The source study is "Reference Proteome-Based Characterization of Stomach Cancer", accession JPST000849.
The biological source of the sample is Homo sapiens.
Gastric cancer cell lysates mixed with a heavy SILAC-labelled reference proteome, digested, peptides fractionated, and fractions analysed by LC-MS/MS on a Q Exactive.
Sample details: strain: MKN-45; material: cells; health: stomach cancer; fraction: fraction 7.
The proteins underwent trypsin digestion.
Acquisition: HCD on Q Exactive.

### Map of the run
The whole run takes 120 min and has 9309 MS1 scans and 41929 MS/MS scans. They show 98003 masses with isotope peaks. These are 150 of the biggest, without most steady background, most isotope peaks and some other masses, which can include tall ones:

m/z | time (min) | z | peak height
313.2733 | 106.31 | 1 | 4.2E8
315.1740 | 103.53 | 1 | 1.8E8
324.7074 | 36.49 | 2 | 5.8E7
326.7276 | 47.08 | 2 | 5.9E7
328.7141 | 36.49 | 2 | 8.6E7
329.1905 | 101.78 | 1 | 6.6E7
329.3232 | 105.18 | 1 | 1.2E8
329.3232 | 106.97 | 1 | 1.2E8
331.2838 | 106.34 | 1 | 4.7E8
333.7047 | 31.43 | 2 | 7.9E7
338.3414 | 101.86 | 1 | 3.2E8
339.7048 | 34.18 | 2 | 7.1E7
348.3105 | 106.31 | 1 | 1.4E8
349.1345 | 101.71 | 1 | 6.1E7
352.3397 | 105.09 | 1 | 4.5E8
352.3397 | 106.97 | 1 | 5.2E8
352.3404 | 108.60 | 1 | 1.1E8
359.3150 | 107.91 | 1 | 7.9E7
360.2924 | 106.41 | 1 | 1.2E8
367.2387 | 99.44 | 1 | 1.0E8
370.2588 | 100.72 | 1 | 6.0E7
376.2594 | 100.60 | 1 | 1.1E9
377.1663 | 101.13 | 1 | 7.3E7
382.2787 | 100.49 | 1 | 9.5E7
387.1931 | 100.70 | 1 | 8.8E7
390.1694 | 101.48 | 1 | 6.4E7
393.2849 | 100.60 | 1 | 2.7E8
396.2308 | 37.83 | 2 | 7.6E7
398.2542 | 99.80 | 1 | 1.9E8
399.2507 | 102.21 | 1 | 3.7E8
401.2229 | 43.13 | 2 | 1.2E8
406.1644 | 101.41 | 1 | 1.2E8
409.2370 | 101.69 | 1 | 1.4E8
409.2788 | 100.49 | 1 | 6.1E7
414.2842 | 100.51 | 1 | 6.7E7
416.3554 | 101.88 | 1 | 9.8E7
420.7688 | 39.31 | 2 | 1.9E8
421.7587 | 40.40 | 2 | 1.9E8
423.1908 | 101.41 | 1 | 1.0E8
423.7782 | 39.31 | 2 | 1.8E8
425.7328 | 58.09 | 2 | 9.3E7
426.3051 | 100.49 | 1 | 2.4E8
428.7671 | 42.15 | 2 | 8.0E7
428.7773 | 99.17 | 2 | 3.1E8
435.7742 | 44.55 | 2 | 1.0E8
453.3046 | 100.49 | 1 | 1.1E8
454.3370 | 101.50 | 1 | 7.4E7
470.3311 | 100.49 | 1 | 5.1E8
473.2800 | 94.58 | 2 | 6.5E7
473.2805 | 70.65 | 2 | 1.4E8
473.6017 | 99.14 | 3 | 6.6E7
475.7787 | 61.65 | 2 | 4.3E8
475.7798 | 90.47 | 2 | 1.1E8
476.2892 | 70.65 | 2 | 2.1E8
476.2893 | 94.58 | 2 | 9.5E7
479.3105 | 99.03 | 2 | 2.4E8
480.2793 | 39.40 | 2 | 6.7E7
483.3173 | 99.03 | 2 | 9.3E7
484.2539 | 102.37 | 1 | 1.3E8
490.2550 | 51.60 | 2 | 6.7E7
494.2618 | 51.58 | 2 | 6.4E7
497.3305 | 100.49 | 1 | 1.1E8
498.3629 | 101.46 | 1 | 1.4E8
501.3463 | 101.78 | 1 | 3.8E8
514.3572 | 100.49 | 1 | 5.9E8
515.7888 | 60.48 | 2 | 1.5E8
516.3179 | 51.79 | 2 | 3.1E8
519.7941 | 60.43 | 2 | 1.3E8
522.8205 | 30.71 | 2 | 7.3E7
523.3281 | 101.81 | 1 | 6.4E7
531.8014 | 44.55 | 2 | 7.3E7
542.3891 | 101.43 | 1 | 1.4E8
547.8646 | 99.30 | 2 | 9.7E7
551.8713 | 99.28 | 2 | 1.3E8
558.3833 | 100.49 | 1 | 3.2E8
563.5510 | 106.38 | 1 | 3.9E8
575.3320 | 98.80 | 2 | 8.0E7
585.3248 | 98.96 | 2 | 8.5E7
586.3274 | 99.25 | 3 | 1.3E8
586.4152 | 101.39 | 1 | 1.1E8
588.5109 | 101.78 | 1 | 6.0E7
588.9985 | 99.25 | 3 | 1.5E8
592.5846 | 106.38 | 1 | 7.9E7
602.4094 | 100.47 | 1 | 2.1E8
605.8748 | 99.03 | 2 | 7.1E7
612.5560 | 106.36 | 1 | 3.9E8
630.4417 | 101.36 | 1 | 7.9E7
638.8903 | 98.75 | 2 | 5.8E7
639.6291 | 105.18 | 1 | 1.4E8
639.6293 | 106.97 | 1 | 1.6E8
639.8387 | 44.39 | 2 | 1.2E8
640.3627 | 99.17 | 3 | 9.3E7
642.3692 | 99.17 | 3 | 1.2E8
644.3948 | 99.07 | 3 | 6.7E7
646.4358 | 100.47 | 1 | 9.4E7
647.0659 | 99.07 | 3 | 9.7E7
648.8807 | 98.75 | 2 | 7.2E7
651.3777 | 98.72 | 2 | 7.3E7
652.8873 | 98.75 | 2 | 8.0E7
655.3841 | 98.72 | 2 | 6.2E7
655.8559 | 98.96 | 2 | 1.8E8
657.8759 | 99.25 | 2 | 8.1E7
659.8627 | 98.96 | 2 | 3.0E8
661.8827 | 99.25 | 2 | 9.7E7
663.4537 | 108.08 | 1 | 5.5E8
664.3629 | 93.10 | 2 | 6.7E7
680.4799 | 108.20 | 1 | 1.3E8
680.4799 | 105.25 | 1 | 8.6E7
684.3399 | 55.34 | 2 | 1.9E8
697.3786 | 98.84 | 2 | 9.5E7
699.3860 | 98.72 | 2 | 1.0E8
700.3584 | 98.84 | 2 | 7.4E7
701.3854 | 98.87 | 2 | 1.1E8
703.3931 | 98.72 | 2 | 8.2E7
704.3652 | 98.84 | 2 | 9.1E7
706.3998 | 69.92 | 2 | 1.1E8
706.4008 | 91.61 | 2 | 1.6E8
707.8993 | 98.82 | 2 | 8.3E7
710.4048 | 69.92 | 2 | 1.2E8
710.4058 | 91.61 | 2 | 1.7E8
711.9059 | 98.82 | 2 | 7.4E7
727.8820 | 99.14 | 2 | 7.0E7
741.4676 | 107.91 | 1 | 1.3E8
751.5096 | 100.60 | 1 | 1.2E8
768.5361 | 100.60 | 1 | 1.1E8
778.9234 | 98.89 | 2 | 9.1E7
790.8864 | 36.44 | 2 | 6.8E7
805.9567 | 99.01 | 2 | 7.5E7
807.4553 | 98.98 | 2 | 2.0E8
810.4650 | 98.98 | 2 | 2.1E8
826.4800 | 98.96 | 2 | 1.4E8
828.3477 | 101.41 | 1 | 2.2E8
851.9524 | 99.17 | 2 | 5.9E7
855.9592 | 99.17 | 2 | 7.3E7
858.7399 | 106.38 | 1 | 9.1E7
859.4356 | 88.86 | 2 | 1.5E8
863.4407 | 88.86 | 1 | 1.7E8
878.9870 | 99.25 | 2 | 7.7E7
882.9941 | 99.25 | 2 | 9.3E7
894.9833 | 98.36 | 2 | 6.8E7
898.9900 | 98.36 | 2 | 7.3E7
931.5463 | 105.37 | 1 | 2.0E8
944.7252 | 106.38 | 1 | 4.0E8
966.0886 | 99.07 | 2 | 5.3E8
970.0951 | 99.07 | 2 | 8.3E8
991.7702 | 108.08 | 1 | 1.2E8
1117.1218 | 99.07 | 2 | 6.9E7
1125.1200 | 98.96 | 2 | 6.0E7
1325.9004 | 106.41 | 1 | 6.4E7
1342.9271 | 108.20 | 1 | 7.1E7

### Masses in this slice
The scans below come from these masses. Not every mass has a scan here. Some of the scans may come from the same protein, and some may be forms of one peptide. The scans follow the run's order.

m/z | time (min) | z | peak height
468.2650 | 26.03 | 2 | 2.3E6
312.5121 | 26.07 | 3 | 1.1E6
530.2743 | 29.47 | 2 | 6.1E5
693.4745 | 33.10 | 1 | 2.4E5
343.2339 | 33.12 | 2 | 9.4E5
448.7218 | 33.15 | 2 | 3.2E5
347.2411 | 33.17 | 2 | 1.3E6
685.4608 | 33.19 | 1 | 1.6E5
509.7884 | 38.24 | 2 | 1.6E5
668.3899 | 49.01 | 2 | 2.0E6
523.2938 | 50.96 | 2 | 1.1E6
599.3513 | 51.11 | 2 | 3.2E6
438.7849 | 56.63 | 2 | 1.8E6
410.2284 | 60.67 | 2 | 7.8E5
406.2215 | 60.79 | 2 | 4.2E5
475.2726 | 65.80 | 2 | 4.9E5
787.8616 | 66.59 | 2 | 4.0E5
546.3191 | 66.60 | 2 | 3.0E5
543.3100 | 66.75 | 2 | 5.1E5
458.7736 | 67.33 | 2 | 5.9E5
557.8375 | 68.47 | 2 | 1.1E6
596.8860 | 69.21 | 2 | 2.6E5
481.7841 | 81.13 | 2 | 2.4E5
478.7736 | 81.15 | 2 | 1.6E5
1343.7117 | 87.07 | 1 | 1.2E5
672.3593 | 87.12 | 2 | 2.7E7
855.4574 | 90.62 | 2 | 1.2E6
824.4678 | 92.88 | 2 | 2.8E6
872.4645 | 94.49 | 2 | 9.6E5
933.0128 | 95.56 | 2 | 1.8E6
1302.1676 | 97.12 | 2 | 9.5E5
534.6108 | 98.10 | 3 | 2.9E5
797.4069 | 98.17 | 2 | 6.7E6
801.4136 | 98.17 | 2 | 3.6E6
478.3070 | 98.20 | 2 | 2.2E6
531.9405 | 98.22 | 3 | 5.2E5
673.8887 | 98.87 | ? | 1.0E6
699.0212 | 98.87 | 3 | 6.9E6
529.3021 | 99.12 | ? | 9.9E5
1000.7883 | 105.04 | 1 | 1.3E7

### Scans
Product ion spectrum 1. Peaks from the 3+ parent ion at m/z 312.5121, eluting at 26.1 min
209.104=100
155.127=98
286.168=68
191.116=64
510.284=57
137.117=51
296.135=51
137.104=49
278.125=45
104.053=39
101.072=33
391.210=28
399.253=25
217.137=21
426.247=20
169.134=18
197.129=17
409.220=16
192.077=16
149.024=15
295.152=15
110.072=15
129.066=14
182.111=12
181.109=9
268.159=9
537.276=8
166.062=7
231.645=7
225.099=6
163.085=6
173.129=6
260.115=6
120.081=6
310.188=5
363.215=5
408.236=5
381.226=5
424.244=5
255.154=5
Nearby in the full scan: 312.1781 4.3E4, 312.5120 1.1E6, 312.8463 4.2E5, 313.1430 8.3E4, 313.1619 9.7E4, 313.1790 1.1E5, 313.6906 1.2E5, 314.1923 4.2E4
Possible peptides:
1. AHSIQIMK[+8.0142] (99%)
Peak identities:
* 155.127 = y1
* 286.168 = y2
* 399.253 = y3
* 209.104 = b2
* 296.135 = b3
* 409.220 = b4
* 537.276 = b5
* 391.210 = b7^2+
* 137.117 = y1-H2O
* 268.159 = y2-H2O
* 510.284 = y4-NH3
* 278.125 = b3-H2O
* 181.109 = a2
* 381.226 = a4
* 225.099 = int(HS)
* 101.072 = imm(Q)
* 104.053 = imm(M)
* 110.072 = imm(H)

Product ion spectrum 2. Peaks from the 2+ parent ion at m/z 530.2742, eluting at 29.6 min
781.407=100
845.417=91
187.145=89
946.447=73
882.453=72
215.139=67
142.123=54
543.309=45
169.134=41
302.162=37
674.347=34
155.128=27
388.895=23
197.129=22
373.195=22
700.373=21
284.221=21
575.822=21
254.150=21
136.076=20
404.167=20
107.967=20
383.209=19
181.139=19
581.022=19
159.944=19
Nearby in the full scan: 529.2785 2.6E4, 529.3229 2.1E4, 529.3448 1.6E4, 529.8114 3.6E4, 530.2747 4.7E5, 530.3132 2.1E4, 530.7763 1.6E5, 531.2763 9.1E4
Possible peptides:
1. ITGNMGLAM[+15.9949]K[+8.0142] (99%)
Peak identities:
* 155.128 = y1
* 302.162 = y2
* 373.195 = y3
* 543.309 = y5
* 674.347 = y6
* 845.417 = y8
* 946.447 = y9
* 215.139 = b2
* 781.407 = y8-CH4SO
* 197.129 = b2-H2O
* 254.150 = b3-H2O
* 187.145 = a2

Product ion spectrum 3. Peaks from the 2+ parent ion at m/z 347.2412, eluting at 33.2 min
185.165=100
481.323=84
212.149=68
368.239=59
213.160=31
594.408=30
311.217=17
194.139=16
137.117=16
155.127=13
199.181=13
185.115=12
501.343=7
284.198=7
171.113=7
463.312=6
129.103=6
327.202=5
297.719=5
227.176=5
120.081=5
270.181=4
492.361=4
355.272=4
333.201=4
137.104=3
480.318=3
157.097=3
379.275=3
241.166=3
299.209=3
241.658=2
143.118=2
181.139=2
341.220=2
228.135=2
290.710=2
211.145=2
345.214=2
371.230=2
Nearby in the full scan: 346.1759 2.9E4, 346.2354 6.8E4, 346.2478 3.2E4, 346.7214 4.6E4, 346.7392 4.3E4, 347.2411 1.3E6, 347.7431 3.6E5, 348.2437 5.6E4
Possible peptides:
1. VLIGVGK[+8.0142] (99%)
Peak identities:
* 155.127 = y1
* 212.149 = y2
* 311.217 = y3
* 368.239 = y4
* 481.323 = y5
* 241.166 = y5^2+
* 594.408 = y6
* 213.160 = b2
* 137.117 = y1-H2O
* 194.139 = y2-H2O
* 185.165 = a2
* 129.103 = int(GV-CO)
* 143.118 = int(IG-CO)
* 157.097 = int(GV)
* 171.113 = int(IG)
* 199.181 = int(LI-CO)
* 227.176 = int(LI)
* 270.181 = int(IGV)
* 284.198 = int(LIG)
* 327.202 = int(IGVG)

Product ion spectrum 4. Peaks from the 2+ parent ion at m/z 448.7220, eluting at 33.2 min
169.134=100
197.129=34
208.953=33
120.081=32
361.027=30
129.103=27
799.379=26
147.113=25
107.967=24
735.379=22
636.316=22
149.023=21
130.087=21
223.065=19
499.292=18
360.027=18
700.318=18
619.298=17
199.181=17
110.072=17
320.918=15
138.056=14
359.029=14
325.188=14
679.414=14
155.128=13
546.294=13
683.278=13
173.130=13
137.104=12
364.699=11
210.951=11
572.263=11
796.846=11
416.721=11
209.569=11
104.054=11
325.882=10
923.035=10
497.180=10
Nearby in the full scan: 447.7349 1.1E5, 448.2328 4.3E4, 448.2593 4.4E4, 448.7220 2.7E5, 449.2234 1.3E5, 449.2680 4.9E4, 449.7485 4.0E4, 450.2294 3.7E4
Possible peptides:
1. PVQMM[+15.9949]FK (60%)
2. PVQM[+15.9949]MFK (35%)
Peak identities for the first candidate:
* 147.113 = y1
* 572.263 = y4
* 700.318 = y5
* 799.379 = y6
* 197.129 = b2
* 325.188 = b3
* 129.103 = y1-H2O
* 130.087 = y1-NH3
* 636.316 = y5-CH4SO
* 169.134 = a2
* 416.721 = parent-CH4SO^2+
* 104.054 = imm(M)
* 120.081 = imm(F)

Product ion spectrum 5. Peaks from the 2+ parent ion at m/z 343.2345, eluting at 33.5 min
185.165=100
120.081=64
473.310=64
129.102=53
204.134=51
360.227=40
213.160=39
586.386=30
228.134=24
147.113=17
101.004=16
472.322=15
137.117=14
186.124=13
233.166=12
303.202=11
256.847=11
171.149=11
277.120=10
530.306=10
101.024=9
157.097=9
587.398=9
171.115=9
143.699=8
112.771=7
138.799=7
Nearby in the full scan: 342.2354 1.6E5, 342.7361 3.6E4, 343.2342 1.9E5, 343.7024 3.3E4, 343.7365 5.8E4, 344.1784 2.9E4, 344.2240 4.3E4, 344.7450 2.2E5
Against scan 3, the neutral mass is about 8.01 Da lighter. Recurring here: scan 3's b2. Moved by the same mass: that scan's y1 to 147.113, y2 to 204.134, y3 to 303.202, y4 to 360.227, y5 to 473.310.
Possible peptides:
1. VLIGVGK (99%)
Peak identities:
* 147.113 = y1
* 204.134 = y2
* 303.202 = y3
* 360.227 = y4
* 473.310 = y5
* 586.386 = y6
* 213.160 = b2
* 129.102 = y1-H2O
* 186.124 = y2-H2O
* 185.165 = a2
* 157.097 = int(GV)
* 171.115 = int(IG)

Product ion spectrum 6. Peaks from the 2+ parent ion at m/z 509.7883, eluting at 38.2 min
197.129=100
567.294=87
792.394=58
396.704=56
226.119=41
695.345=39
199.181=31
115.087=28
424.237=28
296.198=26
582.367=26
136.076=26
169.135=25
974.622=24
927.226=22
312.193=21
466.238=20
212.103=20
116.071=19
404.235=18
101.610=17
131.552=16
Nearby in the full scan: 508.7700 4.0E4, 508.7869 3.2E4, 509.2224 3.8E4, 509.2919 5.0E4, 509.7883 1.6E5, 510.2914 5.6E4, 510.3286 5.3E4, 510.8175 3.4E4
Possible peptides:
1. LLPQTYGAR (99%)
Peak identities:
* 466.238 = y4
* 567.294 = y5
* 695.345 = y6
* 792.394 = y7
* 396.704 = y7^2+
* 199.181 = a2
* 226.119 = int(PQ)
* 136.076 = imm(Y)

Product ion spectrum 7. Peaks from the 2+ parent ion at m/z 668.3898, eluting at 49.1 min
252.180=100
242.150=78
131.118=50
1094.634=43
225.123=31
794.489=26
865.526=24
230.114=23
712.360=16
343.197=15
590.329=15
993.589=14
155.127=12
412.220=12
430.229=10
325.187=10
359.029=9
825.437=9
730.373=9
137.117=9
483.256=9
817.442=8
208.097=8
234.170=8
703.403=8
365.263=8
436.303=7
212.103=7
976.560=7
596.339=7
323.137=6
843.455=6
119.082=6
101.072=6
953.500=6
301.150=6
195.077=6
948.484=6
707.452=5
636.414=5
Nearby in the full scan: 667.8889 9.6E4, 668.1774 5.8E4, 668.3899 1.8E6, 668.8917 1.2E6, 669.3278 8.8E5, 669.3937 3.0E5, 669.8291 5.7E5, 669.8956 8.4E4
Possible peptides:
1. LQTQASATVAIPK[+8.0142] (99%)
Peak identities:
* 155.127 = y1
* 252.180 = y2
* 365.263 = y3
* 436.303 = y4
* 636.414 = y6
* 707.452 = y7
* 794.489 = y8
* 865.526 = y9
* 993.589 = y10
* 1094.634 = y11
* 242.150 = b2
* 343.197 = b3
* 137.117 = y1-H2O
* 234.170 = y2-H2O
* 976.560 = y10-NH3
* 225.123 = b2-NH3
* 325.187 = b3-H2O
* 953.500 = b10-H2O
* 212.103 = int(QT-H2O)
* 230.114 = int(QT)
* 301.150 = int(TQA)
* 101.072 = imm(Q)

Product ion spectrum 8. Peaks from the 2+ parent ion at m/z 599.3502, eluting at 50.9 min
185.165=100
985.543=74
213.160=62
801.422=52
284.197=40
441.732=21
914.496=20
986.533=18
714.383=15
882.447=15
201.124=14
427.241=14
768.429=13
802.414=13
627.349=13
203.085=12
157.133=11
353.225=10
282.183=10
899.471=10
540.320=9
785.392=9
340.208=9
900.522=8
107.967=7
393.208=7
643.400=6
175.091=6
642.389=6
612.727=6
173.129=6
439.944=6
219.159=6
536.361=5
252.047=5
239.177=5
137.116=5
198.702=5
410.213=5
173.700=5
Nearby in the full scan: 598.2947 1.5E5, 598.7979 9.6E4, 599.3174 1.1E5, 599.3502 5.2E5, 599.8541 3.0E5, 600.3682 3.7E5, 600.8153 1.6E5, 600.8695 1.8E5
Possible peptides:
1. IVALSSSLSNAK[+8.0142] (99%)
Peak identities:
* 340.208 = y3
* 427.241 = y4
* 540.320 = y5
* 627.349 = y6
* 714.383 = y7
* 801.422 = y8
* 914.496 = y9
* 985.543 = y10
* 213.160 = b2
* 284.197 = b3
* 137.116 = y1-H2O
* 410.213 = y4-NH3
* 185.165 = a2
* 173.129 = int(LS-CO)
* 201.124 = int(LS)

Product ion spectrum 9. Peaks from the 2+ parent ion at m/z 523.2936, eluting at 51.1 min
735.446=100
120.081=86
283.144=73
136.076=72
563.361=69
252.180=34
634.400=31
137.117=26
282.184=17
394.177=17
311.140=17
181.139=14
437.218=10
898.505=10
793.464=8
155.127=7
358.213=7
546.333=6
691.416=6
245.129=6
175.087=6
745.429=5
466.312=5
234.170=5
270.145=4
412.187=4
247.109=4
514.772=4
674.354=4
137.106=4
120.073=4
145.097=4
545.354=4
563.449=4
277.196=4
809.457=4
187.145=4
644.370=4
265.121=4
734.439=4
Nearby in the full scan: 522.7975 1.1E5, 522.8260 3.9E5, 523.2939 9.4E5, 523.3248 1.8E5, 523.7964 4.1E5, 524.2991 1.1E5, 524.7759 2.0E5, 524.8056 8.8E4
Possible peptides:
1. FYTAPTAIR[+6.0201] (99%)
Peak identities:
* 181.139 = y1
* 466.312 = y4
* 563.361 = y5
* 282.184 = y5^2+
* 634.400 = y6
* 735.446 = y7
* 898.505 = y8
* 311.140 = b2
* 412.187 = b3
* 277.196 = y2-NH3
* 545.354 = y5-H2O
* 546.333 = y5-NH3
* 394.177 = b3-H2O
* 283.144 = a2
* 247.109 = int(YT-H2O)
* 265.121 = int(YT)
* 270.145 = int(TAP)
* 120.081 = imm(F)
* 136.076 = imm(Y)

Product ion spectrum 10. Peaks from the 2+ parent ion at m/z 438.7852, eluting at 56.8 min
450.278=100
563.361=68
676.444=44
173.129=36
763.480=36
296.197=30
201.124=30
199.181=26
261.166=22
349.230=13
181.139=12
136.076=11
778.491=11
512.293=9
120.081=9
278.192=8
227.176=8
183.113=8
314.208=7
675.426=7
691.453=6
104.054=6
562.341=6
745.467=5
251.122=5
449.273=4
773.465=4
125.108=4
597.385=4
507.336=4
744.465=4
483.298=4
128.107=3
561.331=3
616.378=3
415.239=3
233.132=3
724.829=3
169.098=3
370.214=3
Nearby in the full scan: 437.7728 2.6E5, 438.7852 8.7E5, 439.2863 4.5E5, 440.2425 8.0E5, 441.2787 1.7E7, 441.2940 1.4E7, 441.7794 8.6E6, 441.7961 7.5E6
Possible peptides:
1. LSLITAPR[+6.0201] (99%)
Peak identities:
* 181.139 = y1
* 278.192 = y2
* 349.230 = y3
* 450.278 = y4
* 563.361 = y5
* 676.444 = y6
* 763.480 = y7
* 201.124 = b2
* 314.208 = b3
* 261.166 = y2-NH3
* 745.467 = y7-H2O
* 183.113 = b2-H2O
* 296.197 = b3-H2O
* 173.129 = a2
* 169.098 = int(AP)
* 199.181 = int(LI-CO)
* 227.176 = int(LI)

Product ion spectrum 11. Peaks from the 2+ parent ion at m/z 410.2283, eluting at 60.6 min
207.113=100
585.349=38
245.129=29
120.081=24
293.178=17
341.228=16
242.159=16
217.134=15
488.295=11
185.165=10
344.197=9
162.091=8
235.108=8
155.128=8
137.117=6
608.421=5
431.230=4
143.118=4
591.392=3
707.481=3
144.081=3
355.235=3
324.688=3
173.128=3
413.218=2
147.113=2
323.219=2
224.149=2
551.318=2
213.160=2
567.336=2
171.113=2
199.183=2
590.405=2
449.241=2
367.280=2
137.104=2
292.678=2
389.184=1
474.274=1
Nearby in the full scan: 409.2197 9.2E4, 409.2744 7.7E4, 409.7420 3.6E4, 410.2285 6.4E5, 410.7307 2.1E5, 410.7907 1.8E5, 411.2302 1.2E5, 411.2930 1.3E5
Possible peptides:
1. SFPFVSK[+8.0142] (99%)
Peak identities:
* 155.128 = y1
* 242.159 = y2
* 341.228 = y3
* 488.295 = y4
* 585.349 = y5
* 293.178 = y5^2+
* 235.108 = b2
* 137.117 = y1-H2O
* 224.149 = y2-H2O
* 323.219 = y3-H2O
* 567.336 = y5-H2O
* 207.113 = a2
* 217.134 = int(FP-CO)
* 245.129 = int(FP)
* 344.197 = int(PFV)
* 431.230 = int(PFVS)
* 120.081 = imm(F)

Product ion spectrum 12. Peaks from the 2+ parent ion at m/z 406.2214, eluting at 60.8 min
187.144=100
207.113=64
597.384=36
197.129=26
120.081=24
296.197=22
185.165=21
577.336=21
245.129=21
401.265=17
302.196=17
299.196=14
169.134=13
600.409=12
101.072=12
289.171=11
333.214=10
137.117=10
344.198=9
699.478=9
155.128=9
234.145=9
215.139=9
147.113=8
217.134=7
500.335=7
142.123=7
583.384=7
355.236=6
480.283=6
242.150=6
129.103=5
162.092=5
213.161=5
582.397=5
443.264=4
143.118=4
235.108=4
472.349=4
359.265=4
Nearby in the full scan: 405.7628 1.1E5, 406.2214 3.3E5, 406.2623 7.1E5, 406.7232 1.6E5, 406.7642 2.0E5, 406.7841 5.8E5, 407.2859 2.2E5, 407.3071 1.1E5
Compared with scan 11, this peptide measures about 8.01 Da lighter. Recurring here: that scan's b2. Shifted by that mass: that scan's y1 to 147.113, y2 to 234.145, y3 to 333.214, y4 to 480.283, y5 to 577.336.
Possible peptides:
1. SFPFVSK (95%)
Peak identities:
* 147.113 = y1
* 234.145 = y2
* 333.214 = y3
* 480.283 = y4
* 577.336 = y5
* 289.171 = y5^2+
* 235.108 = b2
* 129.103 = y1-H2O
* 207.113 = a2
* 344.198 = int(PFV)
* 120.081 = imm(F)

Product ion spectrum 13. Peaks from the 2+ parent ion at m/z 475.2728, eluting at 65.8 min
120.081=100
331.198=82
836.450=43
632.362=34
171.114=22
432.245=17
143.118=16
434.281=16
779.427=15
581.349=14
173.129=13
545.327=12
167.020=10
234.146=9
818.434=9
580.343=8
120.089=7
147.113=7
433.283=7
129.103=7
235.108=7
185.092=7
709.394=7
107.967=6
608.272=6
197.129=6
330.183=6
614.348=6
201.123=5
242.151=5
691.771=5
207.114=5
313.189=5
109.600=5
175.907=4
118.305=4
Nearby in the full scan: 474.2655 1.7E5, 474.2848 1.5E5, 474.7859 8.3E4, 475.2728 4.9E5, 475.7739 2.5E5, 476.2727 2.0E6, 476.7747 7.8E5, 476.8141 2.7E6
Possible peptides:
1. LGFSLTPSK (99%)
Peak identities:
* 147.113 = y1
* 234.146 = y2
* 331.198 = y3
* 432.245 = y4
* 545.327 = y5
* 632.362 = y6
* 779.427 = y7
* 836.450 = y8
* 171.114 = b2
* 129.103 = y1-H2O
* 313.189 = y3-H2O
* 614.348 = y6-H2O
* 818.434 = y8-H2O
* 143.118 = a2
* 173.129 = int(SL-CO)
* 185.092 = int(PS)
* 201.123 = int(SL)
* 207.114 = int(FS-CO)
* 235.108 = int(FS)
* 120.081 = imm(F)

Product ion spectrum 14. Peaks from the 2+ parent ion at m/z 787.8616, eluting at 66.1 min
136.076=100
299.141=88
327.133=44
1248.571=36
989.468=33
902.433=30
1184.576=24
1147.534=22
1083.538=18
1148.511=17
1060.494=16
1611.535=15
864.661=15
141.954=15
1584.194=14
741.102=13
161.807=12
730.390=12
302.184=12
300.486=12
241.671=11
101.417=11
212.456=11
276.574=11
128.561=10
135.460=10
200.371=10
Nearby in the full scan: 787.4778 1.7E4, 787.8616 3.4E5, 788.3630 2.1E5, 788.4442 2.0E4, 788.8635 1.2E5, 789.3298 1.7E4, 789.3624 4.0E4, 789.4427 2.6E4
Possible peptides:
1. YYTSASGDEM[+15.9949]VSLK[+8.0142] (90%)
Peak identities:
* 730.390 = y6
* 902.433 = y8
* 989.468 = y9
* 1060.494 = y10
* 1147.534 = y11
* 1248.571 = y12
* 327.133 = b2
* 1083.538 = y11-CH4SO
* 1184.576 = y12-CH4SO
* 299.141 = a2
* 136.076 = imm(Y)

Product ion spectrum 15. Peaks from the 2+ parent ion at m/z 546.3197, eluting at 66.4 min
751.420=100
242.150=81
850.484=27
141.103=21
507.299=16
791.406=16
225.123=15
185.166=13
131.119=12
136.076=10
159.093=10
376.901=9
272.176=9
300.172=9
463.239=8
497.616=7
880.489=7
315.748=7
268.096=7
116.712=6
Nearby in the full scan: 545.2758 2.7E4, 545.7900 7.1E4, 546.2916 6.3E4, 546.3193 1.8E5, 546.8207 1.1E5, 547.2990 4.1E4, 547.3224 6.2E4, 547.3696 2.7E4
Possible peptides:
1. IQVPFPTQR[+6.0201] (80%)
Peak identities:
* 507.299 = y4
* 751.420 = y6
* 850.484 = y7
* 242.150 = b2
* 225.123 = b2-NH3

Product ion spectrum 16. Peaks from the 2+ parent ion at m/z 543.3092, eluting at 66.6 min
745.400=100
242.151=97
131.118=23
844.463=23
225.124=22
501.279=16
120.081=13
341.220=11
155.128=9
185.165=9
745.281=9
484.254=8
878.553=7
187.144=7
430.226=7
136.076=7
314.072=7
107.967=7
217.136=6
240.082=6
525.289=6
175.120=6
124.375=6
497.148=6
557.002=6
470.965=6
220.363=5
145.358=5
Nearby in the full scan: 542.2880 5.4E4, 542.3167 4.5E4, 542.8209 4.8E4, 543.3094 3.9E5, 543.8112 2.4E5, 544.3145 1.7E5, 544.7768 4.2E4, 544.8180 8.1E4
Possible peptides:
1. IQVPFPTQR (95%)
Peak identities:
* 175.120 = y1
* 501.279 = y4
* 745.400 = y6
* 844.463 = y7
* 242.151 = b2
* 341.220 = b3
* 484.254 = y4-NH3
* 225.124 = b2-NH3
* 120.081 = imm(F)

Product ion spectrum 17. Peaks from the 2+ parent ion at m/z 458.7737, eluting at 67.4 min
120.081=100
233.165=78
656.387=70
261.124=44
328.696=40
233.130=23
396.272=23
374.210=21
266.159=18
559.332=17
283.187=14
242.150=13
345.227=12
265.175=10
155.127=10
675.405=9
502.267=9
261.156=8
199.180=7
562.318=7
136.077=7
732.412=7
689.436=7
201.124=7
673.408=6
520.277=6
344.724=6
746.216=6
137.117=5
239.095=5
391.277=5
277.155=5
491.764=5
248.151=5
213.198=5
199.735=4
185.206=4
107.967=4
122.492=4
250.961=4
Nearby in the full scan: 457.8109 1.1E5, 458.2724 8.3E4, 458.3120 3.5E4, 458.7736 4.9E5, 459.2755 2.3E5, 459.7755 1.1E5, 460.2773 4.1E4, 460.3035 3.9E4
Possible peptides:
1. LFPYIQK[+8.0142] (99%)
Peak identities:
* 155.127 = y1
* 283.187 = y2
* 396.272 = y3
* 559.332 = y4
* 656.387 = y5
* 328.696 = y5^2+
* 261.156 = b2
* 137.117 = y1-H2O
* 265.175 = y2-H2O
* 266.159 = y2-NH3
* 233.165 = a2
* 233.130 = int(PY-CO)
* 242.150 = int(IQ)
* 261.124 = int(PY)
* 277.155 = int(YI)
* 374.210 = int(PYI)
* 502.267 = int(PYIQ)
* 120.081 = imm(F)
* 136.077 = imm(Y)

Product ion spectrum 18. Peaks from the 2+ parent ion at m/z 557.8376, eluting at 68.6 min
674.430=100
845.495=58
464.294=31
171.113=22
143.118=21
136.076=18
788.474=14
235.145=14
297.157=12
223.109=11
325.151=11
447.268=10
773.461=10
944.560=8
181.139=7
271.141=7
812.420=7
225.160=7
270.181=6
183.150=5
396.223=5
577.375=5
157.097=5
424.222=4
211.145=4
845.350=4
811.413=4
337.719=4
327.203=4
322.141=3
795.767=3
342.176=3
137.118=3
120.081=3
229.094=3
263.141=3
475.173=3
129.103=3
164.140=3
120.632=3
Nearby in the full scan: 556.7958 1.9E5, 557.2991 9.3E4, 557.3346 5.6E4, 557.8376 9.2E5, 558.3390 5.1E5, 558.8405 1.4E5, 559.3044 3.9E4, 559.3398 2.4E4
Possible peptides:
1. GLVGNPLPSVR[+6.0201] (99%)
Peak identities:
* 181.139 = y1
* 464.294 = y4
* 577.375 = y5
* 674.430 = y6
* 337.719 = y6^2+
* 788.474 = y7
* 845.495 = y8
* 944.560 = y9
* 171.113 = b2
* 270.181 = b3
* 327.203 = b4
* 447.268 = y4-NH3
* 424.222 = b5-NH3
* 143.118 = a2
* 129.103 = int(VG-CO)
* 157.097 = int(VG)
* 183.150 = int(PL-CO)
* 211.145 = int(PL)
* 271.141 = int(VGN)

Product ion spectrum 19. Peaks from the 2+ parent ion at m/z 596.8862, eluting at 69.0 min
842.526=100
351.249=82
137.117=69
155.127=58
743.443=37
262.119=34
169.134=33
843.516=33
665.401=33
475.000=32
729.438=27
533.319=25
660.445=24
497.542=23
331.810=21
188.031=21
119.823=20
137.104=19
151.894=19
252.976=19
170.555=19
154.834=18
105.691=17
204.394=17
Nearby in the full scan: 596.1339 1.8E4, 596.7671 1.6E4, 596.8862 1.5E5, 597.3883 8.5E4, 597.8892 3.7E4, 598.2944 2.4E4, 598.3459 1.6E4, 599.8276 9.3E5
Possible peptides:
1. K[+8.0142]GPELPLVPVK[+8.0142] (85%)
Peak identities:
* 155.127 = y1
* 351.249 = y3
* 533.319 = b5
* 842.526 = b8
* 137.117 = y1-H2O

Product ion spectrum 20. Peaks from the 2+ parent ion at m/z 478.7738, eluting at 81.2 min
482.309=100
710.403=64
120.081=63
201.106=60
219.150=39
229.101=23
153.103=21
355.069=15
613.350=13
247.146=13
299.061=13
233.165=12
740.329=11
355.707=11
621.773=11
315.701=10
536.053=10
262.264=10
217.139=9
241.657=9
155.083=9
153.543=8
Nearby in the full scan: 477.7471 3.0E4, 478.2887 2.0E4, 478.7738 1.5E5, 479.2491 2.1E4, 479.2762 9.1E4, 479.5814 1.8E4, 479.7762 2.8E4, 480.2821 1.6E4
Possible peptides:
1. VFPMPLPR (90%)
Peak identities:
* 482.309 = y4
* 241.657 = y4^2+
* 613.350 = y5
* 710.403 = y6
* 355.707 = y6^2+
* 247.146 = b2
* 219.150 = a2
* 201.106 = int(PM-CO)
* 229.101 = int(PM)
* 120.081 = imm(F)

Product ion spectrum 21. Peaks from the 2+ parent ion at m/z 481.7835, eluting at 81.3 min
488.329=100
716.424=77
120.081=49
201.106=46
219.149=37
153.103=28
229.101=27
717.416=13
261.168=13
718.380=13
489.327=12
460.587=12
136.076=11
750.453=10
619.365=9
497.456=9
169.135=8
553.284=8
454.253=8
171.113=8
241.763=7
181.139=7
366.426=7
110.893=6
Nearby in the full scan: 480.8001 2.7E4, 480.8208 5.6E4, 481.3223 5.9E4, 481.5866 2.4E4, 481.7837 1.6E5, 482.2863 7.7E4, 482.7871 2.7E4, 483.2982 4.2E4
Compared with scan 20, the neutral mass is about 6.02 Da heavier. Shifted by that mass: that scan's y4 to 488.329, y5 to 619.365, y6 to 716.424.
Possible peptides:
1. VFPMPLPR[+6.0201] (99%)
Peak identities:
* 181.139 = y1
* 488.329 = y4
* 619.365 = y5
* 716.424 = y6
* 261.168 = y2-NH3
* 219.149 = a2
* 201.106 = int(PM-CO)
* 229.101 = int(PM)
* 120.081 = imm(F)

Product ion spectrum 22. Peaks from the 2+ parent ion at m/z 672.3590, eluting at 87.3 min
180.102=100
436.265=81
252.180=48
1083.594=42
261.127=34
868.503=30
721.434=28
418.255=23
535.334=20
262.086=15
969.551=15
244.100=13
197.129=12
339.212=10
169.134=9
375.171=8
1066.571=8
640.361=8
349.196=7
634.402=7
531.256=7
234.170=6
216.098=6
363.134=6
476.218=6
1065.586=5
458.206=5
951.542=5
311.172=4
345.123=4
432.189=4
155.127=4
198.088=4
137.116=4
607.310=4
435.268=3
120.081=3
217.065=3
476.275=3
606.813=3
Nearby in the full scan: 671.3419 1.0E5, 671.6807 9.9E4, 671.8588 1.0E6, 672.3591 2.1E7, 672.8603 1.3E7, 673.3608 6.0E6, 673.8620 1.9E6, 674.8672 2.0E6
Possible peptides:
1. IM[+15.9949]NTFSVVPSPK[+8.0142] (99%)
Peak identities:
* 155.127 = y1
* 252.180 = y2
* 339.212 = y3
* 436.265 = y4
* 535.334 = y5
* 634.402 = y6
* 721.434 = y7
* 868.503 = y8
* 969.551 = y9
* 1083.594 = y10
* 261.127 = b2
* 375.171 = b3
* 476.218 = b4
* 137.116 = y1-H2O
* 234.170 = y2-H2O
* 418.255 = y4-H2O
* 951.542 = y9-H2O
* 476.275 = y9-H2O^2+
* 1065.586 = y10-H2O
* 1066.571 = y10-NH3
* 606.813 = y11-H2O^2+
* 607.310 = y11-NH3^2+
* 197.129 = b2-CH4SO
* 311.172 = b3-CH4SO
* 458.206 = b4-H2O
* 640.361 = parent-CH4SO^2+
* 198.088 = int(NT-H2O)
* 216.098 = int(NT)
* 262.086 = int(M[+15.9949]N)
* 345.123 = int(M[+15.9949]NT-H2O)
* 363.134 = int(M[+15.9949]NT)
* 120.081 = imm(F)

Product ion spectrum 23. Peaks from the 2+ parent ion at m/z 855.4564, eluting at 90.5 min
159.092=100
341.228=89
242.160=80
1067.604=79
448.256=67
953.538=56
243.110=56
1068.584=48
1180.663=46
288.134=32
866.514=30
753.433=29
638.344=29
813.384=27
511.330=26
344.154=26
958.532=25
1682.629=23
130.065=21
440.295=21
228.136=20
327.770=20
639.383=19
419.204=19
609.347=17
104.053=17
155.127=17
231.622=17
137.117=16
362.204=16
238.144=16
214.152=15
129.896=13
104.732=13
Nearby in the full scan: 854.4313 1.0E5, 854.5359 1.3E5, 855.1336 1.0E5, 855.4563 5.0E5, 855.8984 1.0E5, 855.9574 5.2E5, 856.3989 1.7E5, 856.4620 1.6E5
Possible peptides:
1. WTNQLNSLNQAVVSK[+8.0142] (99%)
Peak identities:
* 155.127 = y1
* 242.160 = y2
* 341.228 = y3
* 440.295 = y4
* 511.330 = y5
* 639.383 = y6
* 753.433 = y7
* 866.514 = y8
* 953.538 = y9
* 1067.604 = y10
* 1180.663 = y11
* 288.134 = b2
* 137.117 = y1-H2O
* 228.136 = int(LN)
* 243.110 = int(NQ)
* 344.154 = int(TNQ)
* 159.092 = imm(W)

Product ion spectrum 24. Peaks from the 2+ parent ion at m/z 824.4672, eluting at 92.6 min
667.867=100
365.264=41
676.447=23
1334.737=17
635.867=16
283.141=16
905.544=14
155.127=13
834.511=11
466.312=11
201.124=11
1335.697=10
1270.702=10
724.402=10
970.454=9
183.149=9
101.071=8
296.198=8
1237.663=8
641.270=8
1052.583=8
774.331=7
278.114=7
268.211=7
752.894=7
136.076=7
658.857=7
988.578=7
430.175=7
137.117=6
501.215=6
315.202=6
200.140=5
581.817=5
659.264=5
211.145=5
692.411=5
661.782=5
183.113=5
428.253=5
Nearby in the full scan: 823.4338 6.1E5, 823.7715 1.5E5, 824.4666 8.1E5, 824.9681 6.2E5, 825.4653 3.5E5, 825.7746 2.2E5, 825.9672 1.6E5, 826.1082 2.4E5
Possible peptides:
1. ISLPGQM[+15.9949]AGTPITPLK[+8.0142] (99%)
Peak identities:
* 155.127 = y1
* 268.211 = y2
* 365.264 = y3
* 466.312 = y4
* 676.447 = y6
* 834.511 = y8
* 905.544 = y9
* 1052.583 = y10
* 1237.663 = y12
* 1334.737 = y13
* 667.867 = y13^2+
* 724.402 = y14^2+
* 201.124 = b2
* 137.117 = y1-H2O
* 581.817 = y11-H2O^2+
* 635.867 = y13-CH4SO^2+
* 658.857 = y13-H2O^2+
* 692.411 = y14-CH4SO^2+
* 183.113 = b2-H2O
* 296.198 = b3-H2O
* 183.149 = int(LP-CO)
* 211.145 = int(LP)
* 283.141 = int(PGQ)
* 430.175 = int(PGQM[+15.9949])
* 501.215 = int(PGQM[+15.9949]A)
* 101.071 = imm(Q)

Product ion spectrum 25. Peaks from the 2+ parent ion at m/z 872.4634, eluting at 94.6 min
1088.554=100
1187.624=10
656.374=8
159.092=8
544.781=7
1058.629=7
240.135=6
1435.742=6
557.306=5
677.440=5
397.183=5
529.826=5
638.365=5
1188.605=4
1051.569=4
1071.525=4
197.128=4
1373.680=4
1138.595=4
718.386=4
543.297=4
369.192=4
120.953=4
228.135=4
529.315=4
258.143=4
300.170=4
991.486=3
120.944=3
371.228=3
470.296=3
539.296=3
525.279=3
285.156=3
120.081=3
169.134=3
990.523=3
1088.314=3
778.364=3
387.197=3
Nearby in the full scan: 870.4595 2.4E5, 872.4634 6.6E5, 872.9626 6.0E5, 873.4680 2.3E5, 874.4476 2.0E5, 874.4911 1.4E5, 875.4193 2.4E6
Possible peptides:
1. LGSLWVPGGQGGSGNPVR[+6.0201] (90%)
Peak identities:
* 991.486 = y11
* 1088.554 = y12
* 544.781 = y12^2+
* 1187.624 = y13
* 1373.680 = y14
* 258.143 = b3
* 371.228 = b4
* 557.306 = b5
* 656.374 = b6
* 1071.525 = y12-NH3
* 240.135 = b3-H2O
* 539.296 = b5-H2O
* 638.365 = b6-H2O
* 529.315 = a5
* 169.134 = int(VP-CO)
* 197.128 = int(VP)
* 300.170 = int(LW)
* 397.183 = int(PGGQG)
* 159.092 = imm(W)

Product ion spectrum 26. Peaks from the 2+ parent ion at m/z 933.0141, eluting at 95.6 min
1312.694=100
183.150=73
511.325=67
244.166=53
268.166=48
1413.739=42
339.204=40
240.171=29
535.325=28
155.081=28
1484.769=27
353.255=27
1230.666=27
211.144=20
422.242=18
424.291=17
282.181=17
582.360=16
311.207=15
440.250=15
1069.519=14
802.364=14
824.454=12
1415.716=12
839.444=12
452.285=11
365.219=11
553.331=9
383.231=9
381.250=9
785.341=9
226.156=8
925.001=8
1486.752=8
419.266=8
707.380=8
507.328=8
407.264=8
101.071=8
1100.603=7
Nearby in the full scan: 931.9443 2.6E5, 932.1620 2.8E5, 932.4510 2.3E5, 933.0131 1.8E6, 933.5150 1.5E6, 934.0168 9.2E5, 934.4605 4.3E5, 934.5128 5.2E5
Possible peptides:
1. IGPIATPDYIQNAPGLPK (99%)
Peak identities:
* 244.166 = y2
* 511.325 = y5
* 582.360 = y6
* 824.454 = y8
* 1100.603 = y10
* 1312.694 = y12
* 1413.739 = y13
* 707.380 = y13^2+
* 1484.769 = y14
* 268.166 = b3
* 381.250 = b4
* 452.285 = b5
* 553.331 = b6
* 226.156 = y2-H2O
* 839.444 = y16-NH3^2+
* 535.325 = b6-H2O
* 240.171 = a3
* 353.255 = a4
* 424.291 = a5
* 155.081 = int(GP)
* 183.150 = int(PI-CO)
* 211.144 = int(PI)
* 282.181 = int(PIA)
* 339.204 = int(GPIA)
* 365.219 = int(PGLP)
* 383.231 = int(PIAT)
* 101.071 = imm(Q)

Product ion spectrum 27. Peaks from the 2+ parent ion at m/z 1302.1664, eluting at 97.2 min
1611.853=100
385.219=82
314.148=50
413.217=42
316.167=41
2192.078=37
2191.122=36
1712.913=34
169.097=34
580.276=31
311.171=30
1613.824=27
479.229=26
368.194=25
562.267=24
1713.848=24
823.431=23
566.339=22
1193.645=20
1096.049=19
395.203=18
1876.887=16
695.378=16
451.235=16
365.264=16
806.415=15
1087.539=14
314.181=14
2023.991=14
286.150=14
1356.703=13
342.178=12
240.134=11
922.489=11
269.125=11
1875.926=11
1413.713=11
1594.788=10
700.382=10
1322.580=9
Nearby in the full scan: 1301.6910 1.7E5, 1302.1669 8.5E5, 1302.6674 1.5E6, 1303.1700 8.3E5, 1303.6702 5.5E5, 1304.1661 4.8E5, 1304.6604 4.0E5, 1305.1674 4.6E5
Possible peptides:
1. AGGAGVPAFYTPTGYGTLVQEGGSPIK[+8.0142] (90%)
Peak identities:
* 365.264 = y3
* 566.339 = y6
* 695.378 = y7
* 823.431 = y8
* 1193.645 = y12
* 1356.703 = y13
* 1611.853 = y16
* 806.415 = y16^2+
* 1712.913 = y17
* 1875.926 = y18
* 2191.122 = y21
* 1096.049 = y21^2+
* 314.148 = b5
* 413.217 = b6
* 1087.539 = y21-NH3^2+
* 395.203 = b6-H2O
* 286.150 = a5
* 385.219 = a6
* 169.097 = int(PA)
* 316.167 = int(PAF)
* 479.229 = int(PAFY)
* 580.276 = int(PAFYT)

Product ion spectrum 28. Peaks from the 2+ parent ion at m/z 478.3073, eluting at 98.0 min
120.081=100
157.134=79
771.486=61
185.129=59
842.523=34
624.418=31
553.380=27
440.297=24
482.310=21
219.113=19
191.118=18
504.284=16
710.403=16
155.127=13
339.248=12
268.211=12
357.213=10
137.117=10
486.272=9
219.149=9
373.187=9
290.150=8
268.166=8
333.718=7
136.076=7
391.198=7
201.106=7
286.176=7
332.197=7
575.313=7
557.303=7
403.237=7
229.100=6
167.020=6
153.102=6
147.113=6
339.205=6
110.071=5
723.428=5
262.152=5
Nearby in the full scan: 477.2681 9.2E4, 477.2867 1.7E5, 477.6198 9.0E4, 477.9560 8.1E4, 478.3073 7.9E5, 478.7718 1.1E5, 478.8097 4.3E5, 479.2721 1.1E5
Possible peptides:
1. IAFAITAIK[+8.0142] (99%)
Peak identities:
* 155.127 = y1
* 268.211 = y2
* 339.248 = y3
* 440.297 = y4
* 553.380 = y5
* 624.418 = y6
* 771.486 = y7
* 842.523 = y8
* 185.129 = b2
* 332.197 = b3
* 403.237 = b4
* 137.117 = y1-H2O
* 157.134 = a2
* 191.118 = int(AF-CO)
* 219.113 = int(AF)
* 268.166 = int(AIT-H2O)
* 286.176 = int(AIT)
* 290.150 = int(AFA)
* 357.213 = int(AITA)
* 120.081 = imm(F)

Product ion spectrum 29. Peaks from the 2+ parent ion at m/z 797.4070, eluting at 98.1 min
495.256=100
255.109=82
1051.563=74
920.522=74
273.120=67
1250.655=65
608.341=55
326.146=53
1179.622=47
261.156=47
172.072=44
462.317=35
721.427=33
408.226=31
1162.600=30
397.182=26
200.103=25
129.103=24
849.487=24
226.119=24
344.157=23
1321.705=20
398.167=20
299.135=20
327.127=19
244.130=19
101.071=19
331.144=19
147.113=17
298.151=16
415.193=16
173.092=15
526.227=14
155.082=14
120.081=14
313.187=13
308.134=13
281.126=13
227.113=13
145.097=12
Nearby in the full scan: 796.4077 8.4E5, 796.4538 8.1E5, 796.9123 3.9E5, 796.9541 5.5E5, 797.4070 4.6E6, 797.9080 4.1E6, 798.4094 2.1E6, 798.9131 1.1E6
Possible peptides:
1. GNTAAQMAQILSFNK (99%)
Peak identities:
* 147.113 = y1
* 261.156 = y2
* 408.226 = y3
* 495.256 = y4
* 608.341 = y5
* 721.427 = y6
* 849.487 = y7
* 920.522 = y8
* 1051.563 = y9
* 1179.622 = y10
* 1250.655 = y11
* 1321.705 = y12
* 172.072 = b2
* 273.120 = b3
* 344.157 = b4
* 415.193 = b5
* 129.103 = y1-H2O
* 244.130 = y2-NH3
* 1162.600 = y10-NH3
* 255.109 = b3-H2O
* 326.146 = b4-H2O
* 327.127 = b4-NH3
* 397.182 = b5-H2O
* 398.167 = b5-NH3
* 526.227 = b6-NH3
* 145.097 = int(TA-CO)
* 155.082 = int(TA-H2O)
* 173.092 = int(TA)
* 200.103 = int(AQ)
* 313.187 = int(AQI)
* 331.144 = int(AQM)
* 101.071 = imm(Q)
* 120.081 = imm(F)

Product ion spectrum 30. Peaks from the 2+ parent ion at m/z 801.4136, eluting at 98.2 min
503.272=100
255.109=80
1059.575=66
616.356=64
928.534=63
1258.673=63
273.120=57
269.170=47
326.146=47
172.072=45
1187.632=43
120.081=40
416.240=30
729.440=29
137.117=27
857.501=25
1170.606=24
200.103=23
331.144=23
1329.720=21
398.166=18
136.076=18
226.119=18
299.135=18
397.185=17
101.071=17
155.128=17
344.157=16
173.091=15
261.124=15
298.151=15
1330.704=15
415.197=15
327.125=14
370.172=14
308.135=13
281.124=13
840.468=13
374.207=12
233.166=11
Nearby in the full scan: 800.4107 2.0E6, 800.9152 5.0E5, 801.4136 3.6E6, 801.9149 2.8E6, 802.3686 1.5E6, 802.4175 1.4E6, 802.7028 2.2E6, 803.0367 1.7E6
Against scan 29, this peptide measures about 8.01 Da heavier. Shared peaks include that scan's b2, b3, b4 and b5. Moved by the same mass: scan 29's y1 to 155.128, y2 to 269.170, y3 to 416.240, y4 to 503.272, y5 to 616.356.
Possible peptides:
1. GNTAAQMAQILSFNK[+8.0142] (99%)
Peak identities:
* 155.128 = y1
* 269.170 = y2
* 416.240 = y3
* 503.272 = y4
* 616.356 = y5
* 729.440 = y6
* 857.501 = y7
* 928.534 = y8
* 1059.575 = y9
* 1187.632 = y10
* 1258.673 = y11
* 1329.720 = y12
* 172.072 = b2
* 273.120 = b3
* 344.157 = b4
* 415.197 = b5
* 137.117 = y1-H2O
* 840.468 = y7-NH3
* 1170.606 = y10-NH3
* 255.109 = b3-H2O
* 326.146 = b4-H2O
* 397.185 = b5-H2O
* 398.166 = b5-NH3
* 173.091 = int(TA)
* 200.103 = int(AQ)
* 331.144 = int(AQM)
* 101.071 = imm(Q)
* 120.081 = imm(F)

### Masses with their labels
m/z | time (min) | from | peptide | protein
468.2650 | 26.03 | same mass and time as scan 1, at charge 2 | AHSIQIMK[+8.0142] | RPL18A
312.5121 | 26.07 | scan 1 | AHSIQIMK[+8.0142] | RPL18A
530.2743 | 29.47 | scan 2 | ITGNMGLAM[+15.9949]K[+8.0142] | SCP2
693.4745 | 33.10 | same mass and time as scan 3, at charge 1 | VLIGVGK[+8.0142] | SF3B3
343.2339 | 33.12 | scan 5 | VLIGVGK | SF3B3
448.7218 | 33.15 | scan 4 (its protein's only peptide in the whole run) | PVQMM[+15.9949]FK (site uncertain) | SERPINB6 (rests on one peptide)
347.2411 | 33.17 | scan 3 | VLIGVGK[+8.0142] | SF3B3
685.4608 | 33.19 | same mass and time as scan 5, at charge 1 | VLIGVGK | SF3B3
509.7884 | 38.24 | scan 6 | LLPQTYGAR | SART3
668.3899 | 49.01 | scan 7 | LQTQASATVAIPK[+8.0142] | HDLBP
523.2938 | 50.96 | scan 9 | FYTAPTAIR[+6.0201] | ACSS2
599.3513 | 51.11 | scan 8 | IVALSSSLSNAK[+8.0142] | SNRNP200
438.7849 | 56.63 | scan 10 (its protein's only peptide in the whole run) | LSLITAPR[+6.0201] | MISP (rests on one peptide)
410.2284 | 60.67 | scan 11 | SFPFVSK[+8.0142] | CAD (or a close relative)
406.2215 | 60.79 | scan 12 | SFPFVSK | CAD (or a close relative)
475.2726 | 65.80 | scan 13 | LGFSLTPSK | COIL
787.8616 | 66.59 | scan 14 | YYTSASGDEM[+15.9949]VSLK[+8.0142] | HSP90AA1
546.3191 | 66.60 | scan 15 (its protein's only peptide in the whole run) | IQVPFPTQR[+6.0201] (uncertain) | AMFR, if the peptide is right (rests on one peptide)
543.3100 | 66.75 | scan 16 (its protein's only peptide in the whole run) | IQVPFPTQR | AMFR (rests on one peptide)
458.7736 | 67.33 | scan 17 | LFPYIQK[+8.0142] | HEATR1
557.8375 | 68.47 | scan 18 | GLVGNPLPSVR[+6.0201] | HEATR1
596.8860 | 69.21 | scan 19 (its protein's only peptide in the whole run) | K[+8.0142]GPELPLVPVK[+8.0142] | SNRNP40 (rests on one peptide)
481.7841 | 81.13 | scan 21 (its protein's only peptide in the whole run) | VFPMPLPR[+6.0201] | NCAPH (rests on one peptide)
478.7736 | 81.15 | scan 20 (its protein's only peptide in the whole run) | VFPMPLPR | NCAPH (rests on one peptide)
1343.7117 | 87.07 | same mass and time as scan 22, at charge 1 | IM[+15.9949]NTFSVVPSPK[+8.0142] | TUBB4B (or a close relative)
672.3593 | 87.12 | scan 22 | IM[+15.9949]NTFSVVPSPK[+8.0142] | TUBB4B (or a close relative)
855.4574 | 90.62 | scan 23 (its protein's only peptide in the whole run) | WTNQLNSLNQAVVSK[+8.0142] | COPS2 (rests on one peptide)
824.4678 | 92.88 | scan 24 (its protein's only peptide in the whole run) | ISLPGQM[+15.9949]AGTPITPLK[+8.0142] | GORASP2 (rests on one peptide)
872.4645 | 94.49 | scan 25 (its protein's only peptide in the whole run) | LGSLWVPGGQGGSGNPVR[+6.0201] | TAP1 (rests on one peptide)
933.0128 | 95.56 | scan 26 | IGPIATPDYIQNAPGLPK | ACSS2
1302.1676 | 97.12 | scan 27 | AGGAGVPAFYTPTGYGTLVQEGGSPIK[+8.0142] | OXCT1
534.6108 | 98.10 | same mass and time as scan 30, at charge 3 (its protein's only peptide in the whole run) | GNTAAQMAQILSFNK[+8.0142] | SERPINB6 (rests on one peptide)
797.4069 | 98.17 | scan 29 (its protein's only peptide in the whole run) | GNTAAQMAQILSFNK | SERPINB6 (rests on one peptide)
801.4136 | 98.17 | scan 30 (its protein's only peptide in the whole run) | GNTAAQMAQILSFNK[+8.0142] | SERPINB6 (rests on one peptide)
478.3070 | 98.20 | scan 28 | IAFAITAIK[+8.0142] | RPS18
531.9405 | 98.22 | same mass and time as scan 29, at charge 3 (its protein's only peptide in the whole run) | GNTAAQMAQILSFNK | SERPINB6 (rests on one peptide)
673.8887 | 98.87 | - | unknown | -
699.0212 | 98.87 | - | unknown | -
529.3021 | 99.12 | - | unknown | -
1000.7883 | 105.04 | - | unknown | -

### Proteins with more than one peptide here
- Scans 4, 29 and 30: 2 peptides of Serpin B6 (SERPINB6, P35237). These scans cover residues 47-61 and 196-202 of its 376 residues.
- Scans 9 and 26: 2 peptides of Acetyl-coenzyme A synthetase, cytoplasmic (ACSS2, Q9NR19). These scans cover residues 406-414 and 639-656 of its 701 residues.
- Scans 17 and 18: 2 peptides of HEAT repeat-containing protein 1 (HEATR1, Q9H583). These scans cover residues 242-248 and 1606-1616 of its 2144 residues.